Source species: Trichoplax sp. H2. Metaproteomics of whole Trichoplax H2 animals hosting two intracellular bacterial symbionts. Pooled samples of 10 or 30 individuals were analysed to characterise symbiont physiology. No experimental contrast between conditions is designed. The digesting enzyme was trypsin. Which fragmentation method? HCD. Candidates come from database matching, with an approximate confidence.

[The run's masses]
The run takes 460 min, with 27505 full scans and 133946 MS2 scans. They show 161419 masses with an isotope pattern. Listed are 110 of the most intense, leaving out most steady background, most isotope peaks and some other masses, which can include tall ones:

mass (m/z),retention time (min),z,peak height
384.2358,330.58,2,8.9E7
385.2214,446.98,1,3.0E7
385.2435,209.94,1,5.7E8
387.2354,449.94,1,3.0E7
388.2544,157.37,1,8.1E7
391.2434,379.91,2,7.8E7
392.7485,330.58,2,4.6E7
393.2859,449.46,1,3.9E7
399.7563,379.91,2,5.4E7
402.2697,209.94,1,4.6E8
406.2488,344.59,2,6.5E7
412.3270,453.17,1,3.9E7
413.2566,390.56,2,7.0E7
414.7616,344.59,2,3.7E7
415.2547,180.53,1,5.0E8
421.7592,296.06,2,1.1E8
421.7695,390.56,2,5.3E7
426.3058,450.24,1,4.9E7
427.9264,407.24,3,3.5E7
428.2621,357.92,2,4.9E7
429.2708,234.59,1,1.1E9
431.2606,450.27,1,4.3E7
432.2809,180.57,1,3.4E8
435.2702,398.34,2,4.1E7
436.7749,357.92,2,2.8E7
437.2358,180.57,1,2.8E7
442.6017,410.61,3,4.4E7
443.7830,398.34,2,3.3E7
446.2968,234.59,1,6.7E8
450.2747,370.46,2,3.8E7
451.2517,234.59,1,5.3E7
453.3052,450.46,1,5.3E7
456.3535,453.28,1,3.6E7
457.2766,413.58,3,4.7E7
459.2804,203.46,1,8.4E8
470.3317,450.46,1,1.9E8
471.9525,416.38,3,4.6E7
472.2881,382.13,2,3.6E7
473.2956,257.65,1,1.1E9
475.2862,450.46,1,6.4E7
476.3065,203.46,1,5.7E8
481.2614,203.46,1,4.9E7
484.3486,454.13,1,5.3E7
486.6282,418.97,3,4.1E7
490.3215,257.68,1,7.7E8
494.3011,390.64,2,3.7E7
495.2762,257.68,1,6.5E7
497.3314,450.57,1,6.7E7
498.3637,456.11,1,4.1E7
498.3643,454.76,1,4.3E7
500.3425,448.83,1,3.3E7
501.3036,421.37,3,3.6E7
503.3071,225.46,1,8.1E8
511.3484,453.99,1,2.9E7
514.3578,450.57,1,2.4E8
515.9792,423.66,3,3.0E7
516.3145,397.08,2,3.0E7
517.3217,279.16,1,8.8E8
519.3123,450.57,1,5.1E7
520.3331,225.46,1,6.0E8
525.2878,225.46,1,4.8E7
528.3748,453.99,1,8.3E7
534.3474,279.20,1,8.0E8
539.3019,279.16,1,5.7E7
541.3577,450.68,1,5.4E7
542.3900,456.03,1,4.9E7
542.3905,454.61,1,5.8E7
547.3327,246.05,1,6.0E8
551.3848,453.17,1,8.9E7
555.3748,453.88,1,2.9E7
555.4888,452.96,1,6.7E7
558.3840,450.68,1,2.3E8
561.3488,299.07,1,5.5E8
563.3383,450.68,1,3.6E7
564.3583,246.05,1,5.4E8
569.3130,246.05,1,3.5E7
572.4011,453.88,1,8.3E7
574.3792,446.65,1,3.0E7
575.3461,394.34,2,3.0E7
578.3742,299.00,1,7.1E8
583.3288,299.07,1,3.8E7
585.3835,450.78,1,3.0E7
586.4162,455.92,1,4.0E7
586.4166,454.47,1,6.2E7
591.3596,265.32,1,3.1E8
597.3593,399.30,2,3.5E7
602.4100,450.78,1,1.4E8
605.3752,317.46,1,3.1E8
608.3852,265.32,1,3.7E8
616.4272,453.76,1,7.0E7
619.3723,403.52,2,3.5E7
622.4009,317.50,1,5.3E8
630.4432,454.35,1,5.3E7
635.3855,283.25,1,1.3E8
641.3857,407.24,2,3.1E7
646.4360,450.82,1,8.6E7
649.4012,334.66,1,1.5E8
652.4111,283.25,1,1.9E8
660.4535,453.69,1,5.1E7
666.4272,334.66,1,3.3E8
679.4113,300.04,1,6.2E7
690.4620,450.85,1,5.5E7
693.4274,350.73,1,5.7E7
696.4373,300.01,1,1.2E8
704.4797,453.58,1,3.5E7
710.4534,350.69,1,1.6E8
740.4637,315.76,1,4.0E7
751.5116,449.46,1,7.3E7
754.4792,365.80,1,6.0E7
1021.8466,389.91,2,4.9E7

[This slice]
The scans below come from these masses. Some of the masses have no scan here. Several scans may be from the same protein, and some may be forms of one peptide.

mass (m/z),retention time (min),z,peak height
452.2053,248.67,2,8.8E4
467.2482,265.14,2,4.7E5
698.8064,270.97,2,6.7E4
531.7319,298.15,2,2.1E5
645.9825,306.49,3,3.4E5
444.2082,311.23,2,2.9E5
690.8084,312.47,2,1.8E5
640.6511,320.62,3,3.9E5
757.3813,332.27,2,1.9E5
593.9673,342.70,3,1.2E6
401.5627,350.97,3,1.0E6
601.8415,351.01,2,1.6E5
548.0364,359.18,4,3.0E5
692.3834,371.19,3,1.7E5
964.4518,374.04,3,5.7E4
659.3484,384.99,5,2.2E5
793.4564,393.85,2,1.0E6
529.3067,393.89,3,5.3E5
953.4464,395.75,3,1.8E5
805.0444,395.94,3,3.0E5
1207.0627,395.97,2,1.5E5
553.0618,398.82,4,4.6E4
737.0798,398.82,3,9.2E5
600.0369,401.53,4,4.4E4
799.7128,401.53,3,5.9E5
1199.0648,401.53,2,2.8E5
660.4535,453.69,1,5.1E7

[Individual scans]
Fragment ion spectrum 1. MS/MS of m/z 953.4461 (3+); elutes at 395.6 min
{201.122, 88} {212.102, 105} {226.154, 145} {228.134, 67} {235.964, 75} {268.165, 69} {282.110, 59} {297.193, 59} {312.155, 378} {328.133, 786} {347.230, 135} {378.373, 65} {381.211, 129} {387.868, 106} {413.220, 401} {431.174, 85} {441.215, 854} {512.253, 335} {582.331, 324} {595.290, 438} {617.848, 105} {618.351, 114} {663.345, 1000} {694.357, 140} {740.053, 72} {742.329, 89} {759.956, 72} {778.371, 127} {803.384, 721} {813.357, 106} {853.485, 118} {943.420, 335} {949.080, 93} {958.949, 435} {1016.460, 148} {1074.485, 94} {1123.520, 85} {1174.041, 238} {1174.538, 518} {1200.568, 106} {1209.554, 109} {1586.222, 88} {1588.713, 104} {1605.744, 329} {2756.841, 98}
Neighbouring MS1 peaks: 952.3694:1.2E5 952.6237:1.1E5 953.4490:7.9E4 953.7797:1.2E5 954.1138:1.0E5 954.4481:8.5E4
Suggested sequence: C(pyrocam)LALATVDDPVDPKDMNLEDPANFSK (confidence 40%)
From: Calcium-transporting ATPase (TRIADDRAFT_28963, B3S4L8, Trichoplax adhaerens), if the peptide is right
Assigned peaks:
  201.122 internal TV
  226.154 internal PK
  228.134 internal NL
  312.155 internal DPV
  328.133 b3
  381.211 y3
  413.220 a4
  431.174 internal TVDD
  441.215 b4
  512.253 b5
  595.290 b6-H2O
  663.345 y6
  694.357 b7-H2O
  778.371 y7
  803.384 y14(2+)
  958.949 y17(2+)
  1016.460 y18(2+)
  1123.520 y20(2+)
  1174.041 y21(2+)
  1174.538 y21(2+)+i
  1200.568 y22-H2O(2+)
  1209.554 y22(2+)
  1588.713 y14-NH3
  1605.744 y14

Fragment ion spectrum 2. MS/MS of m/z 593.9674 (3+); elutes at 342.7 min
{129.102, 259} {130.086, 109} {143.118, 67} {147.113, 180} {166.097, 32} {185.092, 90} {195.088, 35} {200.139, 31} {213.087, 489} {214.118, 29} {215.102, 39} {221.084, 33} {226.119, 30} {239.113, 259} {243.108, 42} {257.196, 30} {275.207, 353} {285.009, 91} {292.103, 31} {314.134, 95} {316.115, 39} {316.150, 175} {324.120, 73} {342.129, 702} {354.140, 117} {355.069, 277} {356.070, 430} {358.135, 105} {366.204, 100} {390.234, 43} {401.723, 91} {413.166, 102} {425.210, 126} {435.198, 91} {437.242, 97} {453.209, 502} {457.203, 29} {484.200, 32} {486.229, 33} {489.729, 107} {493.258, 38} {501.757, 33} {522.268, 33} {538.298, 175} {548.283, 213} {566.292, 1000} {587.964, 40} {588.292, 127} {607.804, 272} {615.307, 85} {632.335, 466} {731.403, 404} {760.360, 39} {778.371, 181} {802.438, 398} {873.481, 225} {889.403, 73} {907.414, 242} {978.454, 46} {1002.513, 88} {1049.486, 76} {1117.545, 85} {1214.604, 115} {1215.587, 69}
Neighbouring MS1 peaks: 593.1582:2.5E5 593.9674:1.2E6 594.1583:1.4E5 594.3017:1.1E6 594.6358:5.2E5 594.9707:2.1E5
Suggested sequence: HTDVIPDEAAVNQDKK (confidence 99%)
From: Calcium-transporting ATPase (TRIADDRAFT_28963, B3S4L8, Trichoplax adhaerens)
Assigned peaks:
  129.102 y1-H2O
  130.086 y1-NH3
  147.113 y1
  185.092 internal PD-CO
  213.087 internal PD
  214.118 internal VN
  215.102 internal DV
  239.113 b2
  243.108 internal NQ
  257.196 y2-H2O
  275.207 y2
  316.115 internal DEA
  316.150 internal TDV
  324.120 internal PDE-H2O
  342.129 internal PDE
  354.140 b3
  358.135 internal NQD
  366.204 y6(2+)
  390.234 y3
  401.723 y7(2+)
  413.166 internal PDEA
  425.210 a4
  435.198 b4-H2O
  437.242 y8(2+)
  453.209 b4
  457.203 internal VNQD
  484.200 internal PDEAA
  486.229 internal NQDK
  489.729 b9(2+)
  538.298 a5
  548.283 b5-H2O
  566.292 b5
  587.964 parent-H2O(3+)
  588.292 parent-NH3(3+)
  607.804 y11(2+)
  615.307 y5-NH3
  632.335 y5
  731.403 y6
  760.360 b7-H2O
  778.371 b7
  802.438 y7
  873.481 y8
  889.403 b8-H2O
  907.414 b8
  978.454 b9
  1002.513 y9
  1049.486 b10
  1117.545 y10
  1214.604 y11

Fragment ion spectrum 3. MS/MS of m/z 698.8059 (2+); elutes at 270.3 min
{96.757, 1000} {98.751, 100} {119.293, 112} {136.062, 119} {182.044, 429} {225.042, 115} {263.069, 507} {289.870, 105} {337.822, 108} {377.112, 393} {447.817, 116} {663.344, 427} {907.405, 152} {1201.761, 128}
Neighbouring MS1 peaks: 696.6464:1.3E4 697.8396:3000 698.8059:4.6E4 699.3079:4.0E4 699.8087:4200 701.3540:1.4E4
Suggested sequence: DM(ox)NLEDPANFSK (confidence 90%)
From: Calcium-transporting ATPase (TRIADDRAFT_28963, B3S4L8, Trichoplax adhaerens)
Assigned peaks:
  263.069 b2
  377.112 b3
  663.344 y6
  907.405 y8

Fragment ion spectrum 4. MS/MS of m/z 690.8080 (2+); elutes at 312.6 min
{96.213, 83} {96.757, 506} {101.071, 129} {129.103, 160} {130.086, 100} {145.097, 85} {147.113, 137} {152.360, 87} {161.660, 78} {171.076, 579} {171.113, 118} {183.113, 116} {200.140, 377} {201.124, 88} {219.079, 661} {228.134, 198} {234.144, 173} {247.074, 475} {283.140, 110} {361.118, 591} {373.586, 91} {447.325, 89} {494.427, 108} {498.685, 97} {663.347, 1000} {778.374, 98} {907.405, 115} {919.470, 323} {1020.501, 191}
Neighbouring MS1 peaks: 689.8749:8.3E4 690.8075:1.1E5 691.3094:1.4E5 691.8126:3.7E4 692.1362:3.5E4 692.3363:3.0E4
Relative to scan 3, the neutral mass is about 16.00 Da lighter. Shared peaks include that scan's y6 and y8. Moved by the same mass: scan 3's b2 to 247.074, b3 to 361.118.
Suggested sequence: DMNLEDPANFSK (confidence 99%)
From: Calcium-transporting ATPase (TRIADDRAFT_28963, B3S4L8, Trichoplax adhaerens)
Assigned peaks:
  129.103 y1-H2O
  130.086 y1-NH3
  147.113 y1
  200.140 internal NL-CO
  219.079 a2
  228.134 internal NL
  234.144 y2
  247.074 b2
  283.140 internal PAN
  361.118 b3
  663.347 y6
  778.374 y7
  907.405 y8
  1020.501 y9

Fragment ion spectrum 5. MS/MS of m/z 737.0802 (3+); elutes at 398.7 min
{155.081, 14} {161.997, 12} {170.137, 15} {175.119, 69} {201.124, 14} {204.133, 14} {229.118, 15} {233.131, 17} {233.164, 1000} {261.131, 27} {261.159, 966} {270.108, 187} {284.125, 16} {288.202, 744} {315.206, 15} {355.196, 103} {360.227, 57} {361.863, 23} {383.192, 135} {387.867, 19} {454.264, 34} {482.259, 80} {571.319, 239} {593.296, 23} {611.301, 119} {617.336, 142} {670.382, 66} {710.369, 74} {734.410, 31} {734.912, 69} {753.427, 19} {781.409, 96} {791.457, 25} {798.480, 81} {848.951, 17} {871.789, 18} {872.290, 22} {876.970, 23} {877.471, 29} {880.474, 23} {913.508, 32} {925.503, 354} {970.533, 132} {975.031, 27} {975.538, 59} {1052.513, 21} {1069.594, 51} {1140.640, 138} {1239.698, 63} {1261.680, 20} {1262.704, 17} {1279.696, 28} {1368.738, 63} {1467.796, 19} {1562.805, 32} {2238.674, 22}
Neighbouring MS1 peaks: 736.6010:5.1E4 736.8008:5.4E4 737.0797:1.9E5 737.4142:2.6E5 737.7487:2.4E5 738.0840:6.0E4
Suggested sequence: FLVPGDIVEVAVGDKVPADIR (confidence 99%)
From: Calcium-transporting ATPase (TRIADDRAFT_28963, B3S4L8, Trichoplax adhaerens)
Assigned peaks:
  155.081 internal PG
  175.119 y1
  201.124 internal DI-CO
  229.118 internal DI
  233.164 a2
  261.159 b2
  270.108 internal PGD
  284.125 internal PAD
  288.202 y2
  360.227 b3
  383.192 internal PGDI
  482.259 internal PGDIV
  571.319 y5
  611.301 internal PGDIVE
  617.336 y18(3+)
  670.382 y6
  734.410 y14(2+)
  798.480 y7
  876.970 y17(2+)
  877.471 y17(2+)+i
  913.508 y8
  925.503 y18(2+)
  970.533 b9
  975.031 y19(2+)
  975.538 y19(2+)+i
  1069.594 b10
  1140.640 b11
  1239.698 b12
  1368.738 y13
  1467.796 y14

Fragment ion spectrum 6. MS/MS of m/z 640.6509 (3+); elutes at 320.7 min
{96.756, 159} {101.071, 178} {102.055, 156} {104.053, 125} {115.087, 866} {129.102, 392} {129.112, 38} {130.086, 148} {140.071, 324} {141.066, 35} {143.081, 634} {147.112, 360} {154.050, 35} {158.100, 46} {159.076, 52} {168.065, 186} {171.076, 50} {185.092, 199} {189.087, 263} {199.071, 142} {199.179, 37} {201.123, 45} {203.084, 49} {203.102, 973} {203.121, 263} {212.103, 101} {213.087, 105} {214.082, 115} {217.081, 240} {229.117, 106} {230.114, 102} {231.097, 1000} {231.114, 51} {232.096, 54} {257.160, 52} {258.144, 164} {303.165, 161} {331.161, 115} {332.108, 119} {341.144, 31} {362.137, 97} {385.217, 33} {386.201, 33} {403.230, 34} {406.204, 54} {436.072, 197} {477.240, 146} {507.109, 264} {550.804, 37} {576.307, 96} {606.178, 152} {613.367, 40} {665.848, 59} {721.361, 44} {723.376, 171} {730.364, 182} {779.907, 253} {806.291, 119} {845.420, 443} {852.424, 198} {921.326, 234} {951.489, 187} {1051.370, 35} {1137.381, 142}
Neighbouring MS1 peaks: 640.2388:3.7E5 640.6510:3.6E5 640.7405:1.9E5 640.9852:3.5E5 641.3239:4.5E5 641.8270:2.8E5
Suggested sequence: TEMVETETERTPLQQK (confidence 99%)
From: Calcium-transporting ATPase (TRIADDRAFT_28963, B3S4L8, Trichoplax adhaerens)
Assigned peaks:
  101.071 Q immonium
  102.055 E immonium
  104.053 M immonium
  129.102 y1-H2O
  129.112 R immonium
  130.086 y1-NH3
  147.112 y1
  203.102 a2
  213.087 b2-H2O
  231.097 b2
  257.160 y2-H2O
  258.144 y2-NH3
  362.137 b3
  385.217 y3-H2O
  386.201 y3-NH3
  403.230 y3
  550.804 y9(2+)
  613.367 y5
  665.848 y11(2+)
  721.361 y12-H2O(2+)
  730.364 y12(2+)
  779.907 y13(2+)
  845.420 y14(2+)

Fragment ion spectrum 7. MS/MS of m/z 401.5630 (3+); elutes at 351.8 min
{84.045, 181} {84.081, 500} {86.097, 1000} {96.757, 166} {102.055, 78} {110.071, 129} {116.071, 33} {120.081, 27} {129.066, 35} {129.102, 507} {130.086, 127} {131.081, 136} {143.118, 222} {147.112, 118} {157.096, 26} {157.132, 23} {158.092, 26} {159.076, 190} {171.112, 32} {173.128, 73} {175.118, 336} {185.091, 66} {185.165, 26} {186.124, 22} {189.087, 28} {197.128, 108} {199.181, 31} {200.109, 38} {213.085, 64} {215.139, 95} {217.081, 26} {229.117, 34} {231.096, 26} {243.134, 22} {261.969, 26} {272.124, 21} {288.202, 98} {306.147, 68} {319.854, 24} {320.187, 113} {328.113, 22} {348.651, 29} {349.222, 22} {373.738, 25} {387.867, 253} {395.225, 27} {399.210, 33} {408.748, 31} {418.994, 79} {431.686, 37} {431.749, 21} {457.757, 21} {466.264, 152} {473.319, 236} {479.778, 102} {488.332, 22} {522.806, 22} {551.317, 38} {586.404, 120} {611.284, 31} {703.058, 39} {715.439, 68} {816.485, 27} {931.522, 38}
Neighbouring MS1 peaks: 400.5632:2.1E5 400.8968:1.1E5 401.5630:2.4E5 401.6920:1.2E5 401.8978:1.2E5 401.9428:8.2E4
Suggested sequence: TGLDTEIGKIR (confidence 99%)
From: Calcium-transporting ATPase (TRIADDRAFT_28963, B3S4L8, Trichoplax adhaerens)
Assigned peaks:
  84.045 E-H2O immonium
  84.081 K-NH3 immonium
  86.097 L/I immonium
  102.055 E immonium
  131.081 a2
  143.118 internal GL-CO
  158.092 y1-NH3
  159.076 b2
  171.112 internal GL
  175.118 y1
  186.124 internal GK
  189.087 internal DT-CO
  213.085 internal TE-H2O
  215.139 internal EI-CO
  217.081 internal DT
  229.117 internal LD
  231.096 internal TE
  243.134 internal EI
  288.202 y2
  349.222 y6-H2O(2+)
  408.748 y7(2+)
  466.264 y8(2+)
  473.319 y4
  522.806 y9(2+)
  551.317 y10(2+)
  586.404 y5
  715.439 y6
  816.485 y7
  931.522 y8

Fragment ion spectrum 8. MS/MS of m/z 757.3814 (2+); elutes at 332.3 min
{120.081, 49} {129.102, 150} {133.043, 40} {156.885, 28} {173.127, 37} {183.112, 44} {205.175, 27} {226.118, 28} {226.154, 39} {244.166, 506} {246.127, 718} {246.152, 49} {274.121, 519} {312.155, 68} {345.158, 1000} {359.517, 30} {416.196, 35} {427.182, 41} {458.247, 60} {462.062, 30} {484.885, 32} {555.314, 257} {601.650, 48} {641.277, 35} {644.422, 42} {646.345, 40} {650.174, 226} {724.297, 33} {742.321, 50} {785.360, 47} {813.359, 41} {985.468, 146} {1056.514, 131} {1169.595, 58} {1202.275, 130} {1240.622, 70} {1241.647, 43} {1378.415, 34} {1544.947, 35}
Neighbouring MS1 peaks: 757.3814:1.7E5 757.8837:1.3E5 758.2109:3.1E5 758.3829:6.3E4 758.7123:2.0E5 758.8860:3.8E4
Suggested sequence: C(cam)LALATVDDPVDPK (confidence 99%)
From: Calcium-transporting ATPase (TRIADDRAFT_28963, B3S4L8, Trichoplax adhaerens)
Assigned peaks:
  129.102 y1-H2O
  133.043 a1
  226.154 y2-H2O
  244.166 y2
  246.127 a2
  274.121 b2
  312.155 internal DPV
  345.158 b3
  427.182 internal VDDP
  458.247 b4
  555.314 y5
  785.360 y7
  985.468 y9
  1056.514 b10
  1169.595 y11
  1240.622 y12

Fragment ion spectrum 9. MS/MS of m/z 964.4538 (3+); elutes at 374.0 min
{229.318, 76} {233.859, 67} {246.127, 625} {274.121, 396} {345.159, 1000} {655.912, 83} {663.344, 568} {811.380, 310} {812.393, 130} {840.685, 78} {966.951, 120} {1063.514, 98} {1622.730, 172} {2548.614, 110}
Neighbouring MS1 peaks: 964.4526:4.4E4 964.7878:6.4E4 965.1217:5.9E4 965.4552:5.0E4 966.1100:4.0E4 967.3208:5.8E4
Suggested sequence: C(cam)LALATVDDPVDPKDM(ox)NLEDPANFSK (confidence 60%)
From: Calcium-transporting ATPase (TRIADDRAFT_28963, B3S4L8, Trichoplax adhaerens), if the peptide is right
Assigned peaks:
  246.127 a2
  274.121 b2
  345.159 b3
  663.344 y6
  811.380 y14(2+)
  966.951 y17(2+)

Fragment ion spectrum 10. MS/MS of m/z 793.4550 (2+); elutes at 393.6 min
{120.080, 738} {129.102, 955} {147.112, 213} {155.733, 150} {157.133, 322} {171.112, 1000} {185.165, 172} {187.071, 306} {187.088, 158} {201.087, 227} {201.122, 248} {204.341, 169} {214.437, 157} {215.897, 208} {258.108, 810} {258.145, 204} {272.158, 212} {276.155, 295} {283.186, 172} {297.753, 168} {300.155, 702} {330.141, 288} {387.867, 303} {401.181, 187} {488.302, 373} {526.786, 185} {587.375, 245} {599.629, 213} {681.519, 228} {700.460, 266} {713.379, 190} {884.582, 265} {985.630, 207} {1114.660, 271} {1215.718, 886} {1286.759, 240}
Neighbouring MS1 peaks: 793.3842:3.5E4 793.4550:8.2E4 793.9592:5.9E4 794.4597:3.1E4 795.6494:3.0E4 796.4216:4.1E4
Suggested sequence: IGEATETALLVLVEK (confidence 99%)
From: Calcium-transporting ATPase (TRIADDRAFT_28963, B3S4L8, Trichoplax adhaerens)
Assigned peaks:
  129.102 y1-H2O
  147.112 y1
  171.112 b2
  187.071 internal GE
  201.087 internal EA
  258.108 internal GEA
  258.145 y2-H2O
  272.158 a3
  276.155 y2
  300.155 b3
  488.302 y4
  587.375 y5
  700.460 y6
  884.582 y8
  985.630 y9
  1114.660 y10
  1215.718 y11
  1286.759 y12

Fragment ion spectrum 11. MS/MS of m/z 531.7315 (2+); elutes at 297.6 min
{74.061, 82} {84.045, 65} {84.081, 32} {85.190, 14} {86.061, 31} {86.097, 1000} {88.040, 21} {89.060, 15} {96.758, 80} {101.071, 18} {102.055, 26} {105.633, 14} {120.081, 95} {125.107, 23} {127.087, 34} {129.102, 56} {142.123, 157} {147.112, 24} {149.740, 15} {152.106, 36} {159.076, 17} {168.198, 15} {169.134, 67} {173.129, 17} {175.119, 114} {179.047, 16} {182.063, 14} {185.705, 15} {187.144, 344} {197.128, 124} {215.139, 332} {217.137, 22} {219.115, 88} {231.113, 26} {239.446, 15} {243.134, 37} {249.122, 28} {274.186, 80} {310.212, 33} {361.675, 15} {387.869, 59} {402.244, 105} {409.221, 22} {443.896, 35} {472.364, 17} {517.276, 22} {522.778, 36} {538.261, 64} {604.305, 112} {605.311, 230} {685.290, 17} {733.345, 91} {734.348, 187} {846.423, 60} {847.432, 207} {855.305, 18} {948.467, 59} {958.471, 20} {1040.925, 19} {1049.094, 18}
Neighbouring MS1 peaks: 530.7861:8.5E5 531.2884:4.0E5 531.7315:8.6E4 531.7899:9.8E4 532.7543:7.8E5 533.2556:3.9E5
Suggested sequence: EFTM(ox)EFSR (confidence 90%)
From: Calcium-transporting ATPase (TRIADDRAFT_28963, B3S4L8, Trichoplax adhaerens)
Assigned peaks:
  74.061 T immonium
  84.045 E-H2O immonium
  102.055 a1
  120.081 F immonium
  175.119 y1
  249.122 a2
  409.221 y3
  538.261 y4
  685.290 y5

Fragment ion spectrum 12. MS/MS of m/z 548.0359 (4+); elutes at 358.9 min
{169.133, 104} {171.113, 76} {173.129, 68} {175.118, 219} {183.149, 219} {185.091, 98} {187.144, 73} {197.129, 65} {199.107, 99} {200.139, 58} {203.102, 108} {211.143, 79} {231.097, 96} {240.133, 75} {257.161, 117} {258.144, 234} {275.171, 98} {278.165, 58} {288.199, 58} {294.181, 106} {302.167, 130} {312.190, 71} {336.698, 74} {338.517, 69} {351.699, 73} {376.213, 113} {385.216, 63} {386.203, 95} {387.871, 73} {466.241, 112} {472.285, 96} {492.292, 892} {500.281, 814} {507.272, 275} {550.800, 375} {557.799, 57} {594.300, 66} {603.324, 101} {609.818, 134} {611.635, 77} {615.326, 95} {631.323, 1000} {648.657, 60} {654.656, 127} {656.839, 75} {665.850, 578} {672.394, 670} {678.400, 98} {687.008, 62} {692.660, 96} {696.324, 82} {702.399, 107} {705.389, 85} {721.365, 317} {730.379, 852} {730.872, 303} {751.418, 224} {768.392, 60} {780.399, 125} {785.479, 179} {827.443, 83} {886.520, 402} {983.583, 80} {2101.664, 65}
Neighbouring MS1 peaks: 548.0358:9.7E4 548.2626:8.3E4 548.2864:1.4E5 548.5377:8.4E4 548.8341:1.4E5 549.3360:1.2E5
Compared with scan 6, this peptide measures about 269.18 Da heavier. Shared peaks include scan 6's y9(2+) and y11(2+). Moved by the same mass: scan 6's b2 to 500.281 (b4 here), b3 to 631.323 (b5 here).
Suggested sequence: IRTEMVETETERTPLQQK (confidence 90%)
From: Calcium-transporting ATPase (TRIADDRAFT_28963, B3S4L8, Trichoplax adhaerens)
Assigned peaks:
  257.161 y2-H2O
  258.144 y2-NH3
  275.171 y2
  385.216 y3-H2O
  386.203 y3-NH3
  472.285 a4
  500.281 b4
  550.800 y9(2+)
  603.324 a5
  615.326 y10(2+)
  631.323 b5
  656.839 y11-H2O(2+)
  665.850 y11(2+)
  721.365 y12-H2O(2+)
  730.379 parent(3+)
Looks chimeric with: LPTLPESVLK, charge 2, m/z 548.83; its peaks: b2 211.143, b3 312.190, y6 672.394, y7 785.479, y8 886.520

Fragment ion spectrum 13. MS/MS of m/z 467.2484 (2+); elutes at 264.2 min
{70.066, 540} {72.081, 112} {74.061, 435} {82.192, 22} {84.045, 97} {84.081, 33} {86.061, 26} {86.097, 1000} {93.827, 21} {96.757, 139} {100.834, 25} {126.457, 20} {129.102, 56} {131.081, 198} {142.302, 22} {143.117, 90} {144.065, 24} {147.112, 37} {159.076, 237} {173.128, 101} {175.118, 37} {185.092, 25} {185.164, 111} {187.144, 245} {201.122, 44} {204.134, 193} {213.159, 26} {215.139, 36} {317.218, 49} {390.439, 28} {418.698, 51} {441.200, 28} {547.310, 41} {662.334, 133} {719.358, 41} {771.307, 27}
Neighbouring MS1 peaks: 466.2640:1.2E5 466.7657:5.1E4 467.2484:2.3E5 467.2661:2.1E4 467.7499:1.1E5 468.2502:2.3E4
Against scan 7, this peptide measures about 269.18 Da lighter. Recurring here: scan 7's b2. Moved by the same mass: that scan's y4 to 204.134 (y2 here), y5 to 317.218 (y3 here), y7 to 547.310 (y5 here), y8 to 662.334 (y6 here).
Suggested sequence: TGLDTEIGK (confidence 99%)
From: Calcium-transporting ATPase (TRIADDRAFT_28963, B3S4L8, Trichoplax adhaerens)
Assigned peaks:
  74.061 a1
  84.045 E-H2O immonium
  84.081 K-NH3 immonium
  86.097 L/I immonium
  129.102 y1-H2O
  131.081 a2
  147.112 y1
  159.076 b2
  204.134 y2
  317.218 y3
  547.310 y5
  662.334 y6

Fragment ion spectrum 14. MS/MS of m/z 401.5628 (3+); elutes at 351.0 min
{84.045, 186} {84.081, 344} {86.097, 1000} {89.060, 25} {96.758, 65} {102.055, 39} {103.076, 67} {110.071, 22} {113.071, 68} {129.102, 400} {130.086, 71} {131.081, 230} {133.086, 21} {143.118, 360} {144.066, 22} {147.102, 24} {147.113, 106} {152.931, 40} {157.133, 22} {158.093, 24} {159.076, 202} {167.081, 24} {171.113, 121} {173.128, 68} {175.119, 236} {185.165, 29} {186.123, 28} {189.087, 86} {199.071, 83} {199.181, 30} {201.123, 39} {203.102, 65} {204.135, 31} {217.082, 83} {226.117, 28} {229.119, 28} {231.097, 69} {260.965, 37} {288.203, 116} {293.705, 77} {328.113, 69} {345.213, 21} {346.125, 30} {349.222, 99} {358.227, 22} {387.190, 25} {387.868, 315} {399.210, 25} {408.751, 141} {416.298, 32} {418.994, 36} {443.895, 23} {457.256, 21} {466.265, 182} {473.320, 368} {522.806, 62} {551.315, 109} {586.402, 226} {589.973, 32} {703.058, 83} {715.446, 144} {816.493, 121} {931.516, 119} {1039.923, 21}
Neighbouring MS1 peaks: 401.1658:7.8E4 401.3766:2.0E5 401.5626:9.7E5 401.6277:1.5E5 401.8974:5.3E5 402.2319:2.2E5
Same precursor as scan 7. Shared peaks include that scan's y5, y6, y7, y7(2+), y8, y8(2+), y9(2+) and y10(2+).
Suggested sequence: TGLDTEIGKIR (confidence 99%)
From: Calcium-transporting ATPase (TRIADDRAFT_28963, B3S4L8, Trichoplax adhaerens)
Assigned peaks:
  84.045 E-H2O immonium
  84.081 K-NH3 immonium
  86.097 L/I immonium
  102.055 E immonium
  131.081 a2
  143.118 internal GL-CO
  158.093 y1-NH3
  159.076 b2
  171.113 internal GL
  175.119 y1
  186.123 internal GK
  189.087 internal DT-CO
  199.071 internal DT-H2O
  201.123 internal LD-CO
  203.102 internal TE-CO
  217.082 internal DT
  229.119 internal LD
  231.097 internal TE
  288.203 y2
  293.705 y5(2+)
  328.113 internal DTE-H2O
  346.125 internal DTE
  349.222 y6-H2O(2+)
  358.227 y6(2+)
  387.190 b4
  408.751 y7(2+)
  416.298 y3
  457.256 y8-H2O(2+)
  466.265 y8(2+)
  473.320 y4
  522.806 y9(2+)
  551.315 y10(2+)
  586.402 y5
  715.446 y6
  816.493 y7
  931.516 y8

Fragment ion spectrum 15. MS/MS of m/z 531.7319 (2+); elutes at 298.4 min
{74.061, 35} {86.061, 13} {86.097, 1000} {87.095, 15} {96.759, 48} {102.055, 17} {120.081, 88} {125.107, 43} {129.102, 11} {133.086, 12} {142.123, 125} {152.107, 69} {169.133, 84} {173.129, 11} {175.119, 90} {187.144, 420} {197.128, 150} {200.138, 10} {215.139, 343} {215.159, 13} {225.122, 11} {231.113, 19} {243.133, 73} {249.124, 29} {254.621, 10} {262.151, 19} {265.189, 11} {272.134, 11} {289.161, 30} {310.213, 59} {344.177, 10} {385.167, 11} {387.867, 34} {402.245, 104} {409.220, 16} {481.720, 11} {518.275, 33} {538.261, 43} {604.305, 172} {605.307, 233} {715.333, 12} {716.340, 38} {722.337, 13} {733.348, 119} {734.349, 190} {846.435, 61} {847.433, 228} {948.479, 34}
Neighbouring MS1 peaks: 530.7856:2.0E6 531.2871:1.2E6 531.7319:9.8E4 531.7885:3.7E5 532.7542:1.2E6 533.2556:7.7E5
Same precursor as scan 11. Shared peaks include that scan's y1, y3 and y4.
Suggested sequence: EFTM(ox)EFSR (confidence 90%)
From: Calcium-transporting ATPase (TRIADDRAFT_28963, B3S4L8, Trichoplax adhaerens)
Assigned peaks:
  74.061 T immonium
  102.055 a1
  120.081 F immonium
  175.119 y1
  249.124 a2
  262.151 y2
  385.167 y6-NH3(2+)
  409.220 y3
  538.261 y4

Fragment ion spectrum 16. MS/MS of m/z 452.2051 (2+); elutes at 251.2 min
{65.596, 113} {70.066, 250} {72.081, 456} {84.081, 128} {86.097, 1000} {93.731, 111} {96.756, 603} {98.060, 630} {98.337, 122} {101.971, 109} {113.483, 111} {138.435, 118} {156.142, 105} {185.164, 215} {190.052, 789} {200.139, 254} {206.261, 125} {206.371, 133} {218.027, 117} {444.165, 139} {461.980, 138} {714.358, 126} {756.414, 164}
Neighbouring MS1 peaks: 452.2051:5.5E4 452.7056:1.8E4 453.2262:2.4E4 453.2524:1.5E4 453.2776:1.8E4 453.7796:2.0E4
Suggested sequence: (ac)-M(ox)DFPHAK (confidence 60%)
From: Calcium-transporting ATPase (TRIADDRAFT_28963, B3S4L8, Trichoplax adhaerens), if the peptide is right
Assigned peaks:
  70.066 P immonium
  84.081 K-NH3 immonium
  190.052 b1
  200.139 y2-H2O
  714.358 y6

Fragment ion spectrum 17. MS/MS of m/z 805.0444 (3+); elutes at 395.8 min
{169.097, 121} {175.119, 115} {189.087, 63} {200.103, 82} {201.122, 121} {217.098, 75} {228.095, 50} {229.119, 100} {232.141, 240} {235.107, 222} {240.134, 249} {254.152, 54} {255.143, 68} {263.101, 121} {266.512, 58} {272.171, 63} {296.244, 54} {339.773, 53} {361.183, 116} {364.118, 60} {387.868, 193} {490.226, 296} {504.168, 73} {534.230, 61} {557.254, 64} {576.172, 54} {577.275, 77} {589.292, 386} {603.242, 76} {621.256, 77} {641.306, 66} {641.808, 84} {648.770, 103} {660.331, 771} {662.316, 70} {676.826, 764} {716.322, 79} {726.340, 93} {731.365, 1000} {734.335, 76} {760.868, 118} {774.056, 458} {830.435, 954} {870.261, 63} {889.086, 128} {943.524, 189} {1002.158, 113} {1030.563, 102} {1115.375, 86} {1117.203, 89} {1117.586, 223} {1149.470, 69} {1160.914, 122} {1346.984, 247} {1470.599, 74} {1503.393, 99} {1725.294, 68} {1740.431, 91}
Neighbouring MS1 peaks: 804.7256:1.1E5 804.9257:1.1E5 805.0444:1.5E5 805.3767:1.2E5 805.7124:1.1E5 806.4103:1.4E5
Suggested sequence: SGTEM(ox)VLADDNFSSIVAAVEEGR (confidence 99%)
From: Calcium-transporting ATPase (TRIADDRAFT_28963, B3S4L8, Trichoplax adhaerens)
Assigned peaks:
  175.119 y1
  201.122 internal SI
  217.098 internal FS-H2O
  228.095 b3-H2O
  229.119 internal VE
  232.141 y2
  235.107 internal FS
  361.183 y3
  490.226 y4
  504.168 b5-H2O
  557.254 b6-CH4SO
  589.292 y5
  603.242 b6-H2O
  621.256 b6
  660.331 y6
  716.322 b7-H2O
  731.365 y7
  734.335 b7
  830.435 y8
  943.524 y9
  1030.563 y10
  1117.586 y11
  1149.470 b11
  1470.599 b14

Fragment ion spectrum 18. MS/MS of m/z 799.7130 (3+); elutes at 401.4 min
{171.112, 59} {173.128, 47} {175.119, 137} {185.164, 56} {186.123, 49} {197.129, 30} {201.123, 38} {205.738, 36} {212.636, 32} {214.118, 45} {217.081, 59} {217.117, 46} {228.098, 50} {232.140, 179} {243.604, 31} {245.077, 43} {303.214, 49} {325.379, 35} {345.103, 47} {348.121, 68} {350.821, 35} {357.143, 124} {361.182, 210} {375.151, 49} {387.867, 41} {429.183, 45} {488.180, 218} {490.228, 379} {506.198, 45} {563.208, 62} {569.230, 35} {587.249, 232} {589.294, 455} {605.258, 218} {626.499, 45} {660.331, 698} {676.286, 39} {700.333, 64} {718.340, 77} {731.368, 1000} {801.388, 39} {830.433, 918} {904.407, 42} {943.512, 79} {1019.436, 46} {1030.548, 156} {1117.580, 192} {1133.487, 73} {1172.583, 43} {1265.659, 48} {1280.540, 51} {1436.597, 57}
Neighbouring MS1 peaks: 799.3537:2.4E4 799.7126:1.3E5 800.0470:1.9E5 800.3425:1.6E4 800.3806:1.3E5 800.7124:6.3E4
Relative to scan 17, this peptide measures about 15.99 Da lighter. The peaks in common include that scan's y4, y5, y6, y7, y8, y9, y10 and y11. Moved by the same mass: scan 17's b6 to 605.258, b7 to 718.340, b11 to 1133.487.
Suggested sequence: SGTEMVLADDNFSSIVAAVEEGR (confidence 99%)
From: Calcium-transporting ATPase (TRIADDRAFT_28963, B3S4L8, Trichoplax adhaerens)
Assigned peaks:
  171.112 internal VA
  173.128 internal SI-CO
  175.119 y1
  201.123 internal SI
  228.098 b3-H2O
  232.140 y2
  345.103 internal DDN
  357.143 b4-H2O
  361.182 y3
  375.151 b4
  488.180 b5-H2O
  490.228 y4
  506.198 b5
  587.249 b6-H2O
  589.294 y5
  605.258 b6
  660.331 y6
  700.333 b7-H2O
  718.340 b7
  731.368 y7
  830.433 y8
  904.407 b9
  943.512 y9
  1019.436 b10
  1030.548 y10
  1117.580 y11
  1133.487 b11
  1280.540 b12
  1436.597 b14-H2O

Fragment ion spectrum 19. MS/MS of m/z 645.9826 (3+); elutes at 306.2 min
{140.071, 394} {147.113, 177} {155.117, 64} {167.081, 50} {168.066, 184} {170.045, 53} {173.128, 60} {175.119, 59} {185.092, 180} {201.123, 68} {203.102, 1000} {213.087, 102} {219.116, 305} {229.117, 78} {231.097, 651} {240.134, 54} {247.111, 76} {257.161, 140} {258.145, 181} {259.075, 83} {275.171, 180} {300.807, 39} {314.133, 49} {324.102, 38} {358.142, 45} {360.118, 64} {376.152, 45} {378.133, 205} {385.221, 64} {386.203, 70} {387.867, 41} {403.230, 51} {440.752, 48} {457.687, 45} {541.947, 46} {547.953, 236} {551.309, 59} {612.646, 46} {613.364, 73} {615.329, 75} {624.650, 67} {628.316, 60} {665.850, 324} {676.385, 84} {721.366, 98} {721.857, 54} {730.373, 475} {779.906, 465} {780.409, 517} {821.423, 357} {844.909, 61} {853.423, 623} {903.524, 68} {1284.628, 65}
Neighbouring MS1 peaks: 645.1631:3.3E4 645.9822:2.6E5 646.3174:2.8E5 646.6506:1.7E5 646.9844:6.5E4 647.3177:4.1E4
Relative to scan 6, the neutral mass is about 16.00 Da heavier. The peaks in common include scan 6's b2, y1, y3, y5, y11(2+), y12(2+) and y13(2+). Moved by the same mass, divided by the ion's charge: scan 6's b3 to 378.133, y14(2+) to 853.423.
Suggested sequence: TEM(ox)VETETERTPLQQK (confidence 99%)
From: Calcium-transporting ATPase (TRIADDRAFT_28963, B3S4L8, Trichoplax adhaerens)
Assigned peaks:
  147.113 y1
  201.123 internal VE-CO
  203.102 a2
  213.087 b2-H2O
  219.116 internal M(ox)V-CO
  229.117 internal VE
  231.097 b2
  247.111 internal M(ox)V
  257.161 y2-H2O
  258.145 y2-NH3
  275.171 y2
  314.133 b3-CH4SO
  358.142 internal EM(ox)V-H2O
  360.118 b3-H2O
  376.152 internal EM(ox)V
  378.133 b3
  385.221 y3-H2O
  386.203 y3-NH3
  403.230 y3
  613.364 y5
  615.329 y10(2+)
  624.650 parent-CH4SO(3+)
  665.850 y11(2+)
  721.366 y12-H2O(2+)
  721.857 y12-NH3(2+)
  730.373 y12(2+)
  779.906 y13(2+)
  780.409 y13(2+)+i
  821.423 y14-CH4SO(2+)
  844.909 y14-NH3(2+)
  853.423 y14(2+)

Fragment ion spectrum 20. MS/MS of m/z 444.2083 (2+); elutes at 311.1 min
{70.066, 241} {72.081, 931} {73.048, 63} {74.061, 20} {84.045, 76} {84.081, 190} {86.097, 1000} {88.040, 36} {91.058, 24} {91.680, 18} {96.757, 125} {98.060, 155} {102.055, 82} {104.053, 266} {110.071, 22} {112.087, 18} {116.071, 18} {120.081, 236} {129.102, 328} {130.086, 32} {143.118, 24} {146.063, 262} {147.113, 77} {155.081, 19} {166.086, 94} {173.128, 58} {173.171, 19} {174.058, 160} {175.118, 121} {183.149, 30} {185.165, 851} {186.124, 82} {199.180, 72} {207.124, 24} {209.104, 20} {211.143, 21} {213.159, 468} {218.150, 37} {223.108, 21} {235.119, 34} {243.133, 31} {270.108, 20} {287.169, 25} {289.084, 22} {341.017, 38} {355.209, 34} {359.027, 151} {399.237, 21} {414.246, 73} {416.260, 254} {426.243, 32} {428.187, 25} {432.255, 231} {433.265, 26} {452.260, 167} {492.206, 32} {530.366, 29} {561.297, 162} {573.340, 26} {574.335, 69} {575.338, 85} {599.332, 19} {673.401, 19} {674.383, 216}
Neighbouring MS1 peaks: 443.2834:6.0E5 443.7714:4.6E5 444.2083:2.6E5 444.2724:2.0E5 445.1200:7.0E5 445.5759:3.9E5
Suggested sequence: (ac)-MDFPHAK (confidence 99%)
From: Calcium-transporting ATPase (TRIADDRAFT_28963, B3S4L8, Trichoplax adhaerens)
Assigned peaks:
  70.066 P immonium
  84.081 K-NH3 immonium
  88.040 D immonium
  104.053 M immonium
  110.071 H immonium
  120.081 F immonium
  129.102 y1-H2O
  130.086 y1-NH3
  146.063 a1
  147.113 y1
  174.058 b1
  218.150 y2
  289.084 b2
  355.209 y3
  452.260 y4
  599.332 y5

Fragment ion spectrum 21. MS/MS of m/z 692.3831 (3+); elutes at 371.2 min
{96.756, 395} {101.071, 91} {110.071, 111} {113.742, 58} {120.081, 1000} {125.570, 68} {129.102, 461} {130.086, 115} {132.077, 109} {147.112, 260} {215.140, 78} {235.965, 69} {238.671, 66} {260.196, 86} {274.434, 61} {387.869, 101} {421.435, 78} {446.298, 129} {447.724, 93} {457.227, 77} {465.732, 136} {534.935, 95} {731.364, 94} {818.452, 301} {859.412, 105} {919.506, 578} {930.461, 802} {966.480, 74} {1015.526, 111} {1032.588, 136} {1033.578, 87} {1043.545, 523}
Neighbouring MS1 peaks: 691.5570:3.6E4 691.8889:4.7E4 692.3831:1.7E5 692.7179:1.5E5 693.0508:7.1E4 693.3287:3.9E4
Suggested sequence: STTVRADQAILTGESVSVLK (confidence 90%)
From: Calcium-transporting ATPase (TRIADDRAFT_28963, B3S4L8, Trichoplax adhaerens)
Assigned peaks:
  101.071 Q immonium
  129.102 y1-H2O
  130.086 y1-NH3
  147.112 y1
  215.140 y4-NH3(2+)
  260.196 y2
  446.298 y4
  465.732 b9(2+)
  731.364 b7
  818.452 y8
  919.506 y9
  930.461 b9
  1032.588 y10
  1043.545 b10

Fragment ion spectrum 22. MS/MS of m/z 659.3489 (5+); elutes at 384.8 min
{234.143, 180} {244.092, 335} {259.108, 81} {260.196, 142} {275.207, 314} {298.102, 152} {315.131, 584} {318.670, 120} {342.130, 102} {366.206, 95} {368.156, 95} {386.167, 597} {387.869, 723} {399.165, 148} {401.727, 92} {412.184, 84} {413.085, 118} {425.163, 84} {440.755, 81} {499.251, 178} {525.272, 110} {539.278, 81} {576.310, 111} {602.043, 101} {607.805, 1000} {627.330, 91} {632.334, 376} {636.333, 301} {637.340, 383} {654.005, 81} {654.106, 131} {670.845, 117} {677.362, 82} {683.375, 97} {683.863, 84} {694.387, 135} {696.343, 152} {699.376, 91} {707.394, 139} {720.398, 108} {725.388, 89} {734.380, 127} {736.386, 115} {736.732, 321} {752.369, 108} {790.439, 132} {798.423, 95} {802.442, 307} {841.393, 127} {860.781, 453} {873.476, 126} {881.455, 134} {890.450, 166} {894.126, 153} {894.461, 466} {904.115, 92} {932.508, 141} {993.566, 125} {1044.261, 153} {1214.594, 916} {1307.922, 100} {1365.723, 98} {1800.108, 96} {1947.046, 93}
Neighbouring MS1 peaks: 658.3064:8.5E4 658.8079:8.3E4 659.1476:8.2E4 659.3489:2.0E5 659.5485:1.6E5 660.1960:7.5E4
Suggested sequence: ADQAILTGESVSVLKHTDVIPDEAAVNQDKK with an M+1 precursor (confidence 90%)
From: Calcium-transporting ATPase (TRIADDRAFT_28963, B3S4L8, Trichoplax adhaerens)
Assigned peaks:
  244.092 internal DQ
  275.207 y2
  298.102 b3-NH3
  315.131 b3
  342.130 internal PDE
  366.206 y6(2+)
  368.156 b4-H2O
  386.167 b4
  401.727 y7(2+)
  499.251 b5
  607.805 y11(2+)
  632.334 y5
  696.343 b7-NH3
  707.394 y19(3+)
  736.386 y20(3+)
  798.423 y22(3+)
  802.442 y7
  873.476 y8
  881.455 y16-H2O(2+)
  890.450 y16(2+)
  894.126 y25(3+)
  894.461 y25(3+)+i
  1214.594 y11
  1947.046 b19-H2O

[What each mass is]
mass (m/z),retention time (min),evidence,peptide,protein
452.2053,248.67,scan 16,(ac)-M(ox)DFPHAK (uncertain),"Calcium-transporting ATPase (B3S4L8), if the peptide is right"
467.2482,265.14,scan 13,TGLDTEIGK,Calcium-transporting ATPase (B3S4L8)
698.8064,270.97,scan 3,DM(ox)NLEDPANFSK,Calcium-transporting ATPase (B3S4L8)
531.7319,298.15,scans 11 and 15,EFTM(ox)EFSR,Calcium-transporting ATPase (B3S4L8)
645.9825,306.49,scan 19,TEM(ox)VETETERTPLQQK,Calcium-transporting ATPase (B3S4L8)
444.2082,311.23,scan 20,(ac)-MDFPHAK,Calcium-transporting ATPase (B3S4L8)
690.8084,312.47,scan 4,DMNLEDPANFSK,Calcium-transporting ATPase (B3S4L8)
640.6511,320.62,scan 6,TEMVETETERTPLQQK,Calcium-transporting ATPase (B3S4L8)
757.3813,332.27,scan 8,C(cam)LALATVDDPVDPK,Calcium-transporting ATPase (B3S4L8)
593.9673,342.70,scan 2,HTDVIPDEAAVNQDKK,Calcium-transporting ATPase (B3S4L8)
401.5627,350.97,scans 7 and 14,TGLDTEIGKIR,Calcium-transporting ATPase (B3S4L8)
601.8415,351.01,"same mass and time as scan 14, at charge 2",TGLDTEIGKIR,Calcium-transporting ATPase (B3S4L8)
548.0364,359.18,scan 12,IRTEMVETETERTPLQQK,Calcium-transporting ATPase (B3S4L8)
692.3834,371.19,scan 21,STTVRADQAILTGESVSVLK,Calcium-transporting ATPase (B3S4L8)
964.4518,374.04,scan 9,C(cam)LALATVDDPVDPKDM(ox)NLEDPANFSK (uncertain),"Calcium-transporting ATPase (B3S4L8), if the peptide is right"
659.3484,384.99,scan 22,ADQAILTGESVSVLKHTDVIPDEAAVNQDKK with an M+1 precursor,Calcium-transporting ATPase (B3S4L8)
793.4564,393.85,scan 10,IGEATETALLVLVEK,Calcium-transporting ATPase (B3S4L8)
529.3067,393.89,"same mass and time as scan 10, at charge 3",IGEATETALLVLVEK,Calcium-transporting ATPase (B3S4L8)
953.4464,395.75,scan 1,C(pyrocam)LALATVDDPVDPKDMNLEDPANFSK (only a guess),"Calcium-transporting ATPase (B3S4L8), if the peptide is right"
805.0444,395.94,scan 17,SGTEM(ox)VLADDNFSSIVAAVEEGR,Calcium-transporting ATPase (B3S4L8)
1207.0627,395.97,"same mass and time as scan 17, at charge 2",SGTEM(ox)VLADDNFSSIVAAVEEGR,Calcium-transporting ATPase (B3S4L8)
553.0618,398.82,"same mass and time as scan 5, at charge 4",FLVPGDIVEVAVGDKVPADIR,Calcium-transporting ATPase (B3S4L8)
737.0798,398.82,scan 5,FLVPGDIVEVAVGDKVPADIR,Calcium-transporting ATPase (B3S4L8)
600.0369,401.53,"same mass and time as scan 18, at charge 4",SGTEMVLADDNFSSIVAAVEEGR,Calcium-transporting ATPase (B3S4L8)
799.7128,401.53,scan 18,SGTEMVLADDNFSSIVAAVEEGR,Calcium-transporting ATPase (B3S4L8)
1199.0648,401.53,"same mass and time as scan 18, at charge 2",SGTEMVLADDNFSSIVAAVEEGR,Calcium-transporting ATPase (B3S4L8)
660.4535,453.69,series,"likely an ethoxylated polymer, in a series with steps of C2H4O",-

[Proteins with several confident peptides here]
- Scans 2, 3, 4, 5, 6, 7, 8, 10, 11, 12, 13, 14, 15, 17, 18, 19, 20, 21 and 22: 14 peptides of Calcium-transporting ATPase (TRIADDRAFT_28963, B3S4L8, Trichoplax adhaerens). These scans cover residues 1-7, 144-164, 170-205, 226-252, 438-452, 483-490, 566-591 and 728-750 of its 994 residues. Scans 1, 9 and 16 may belong here too.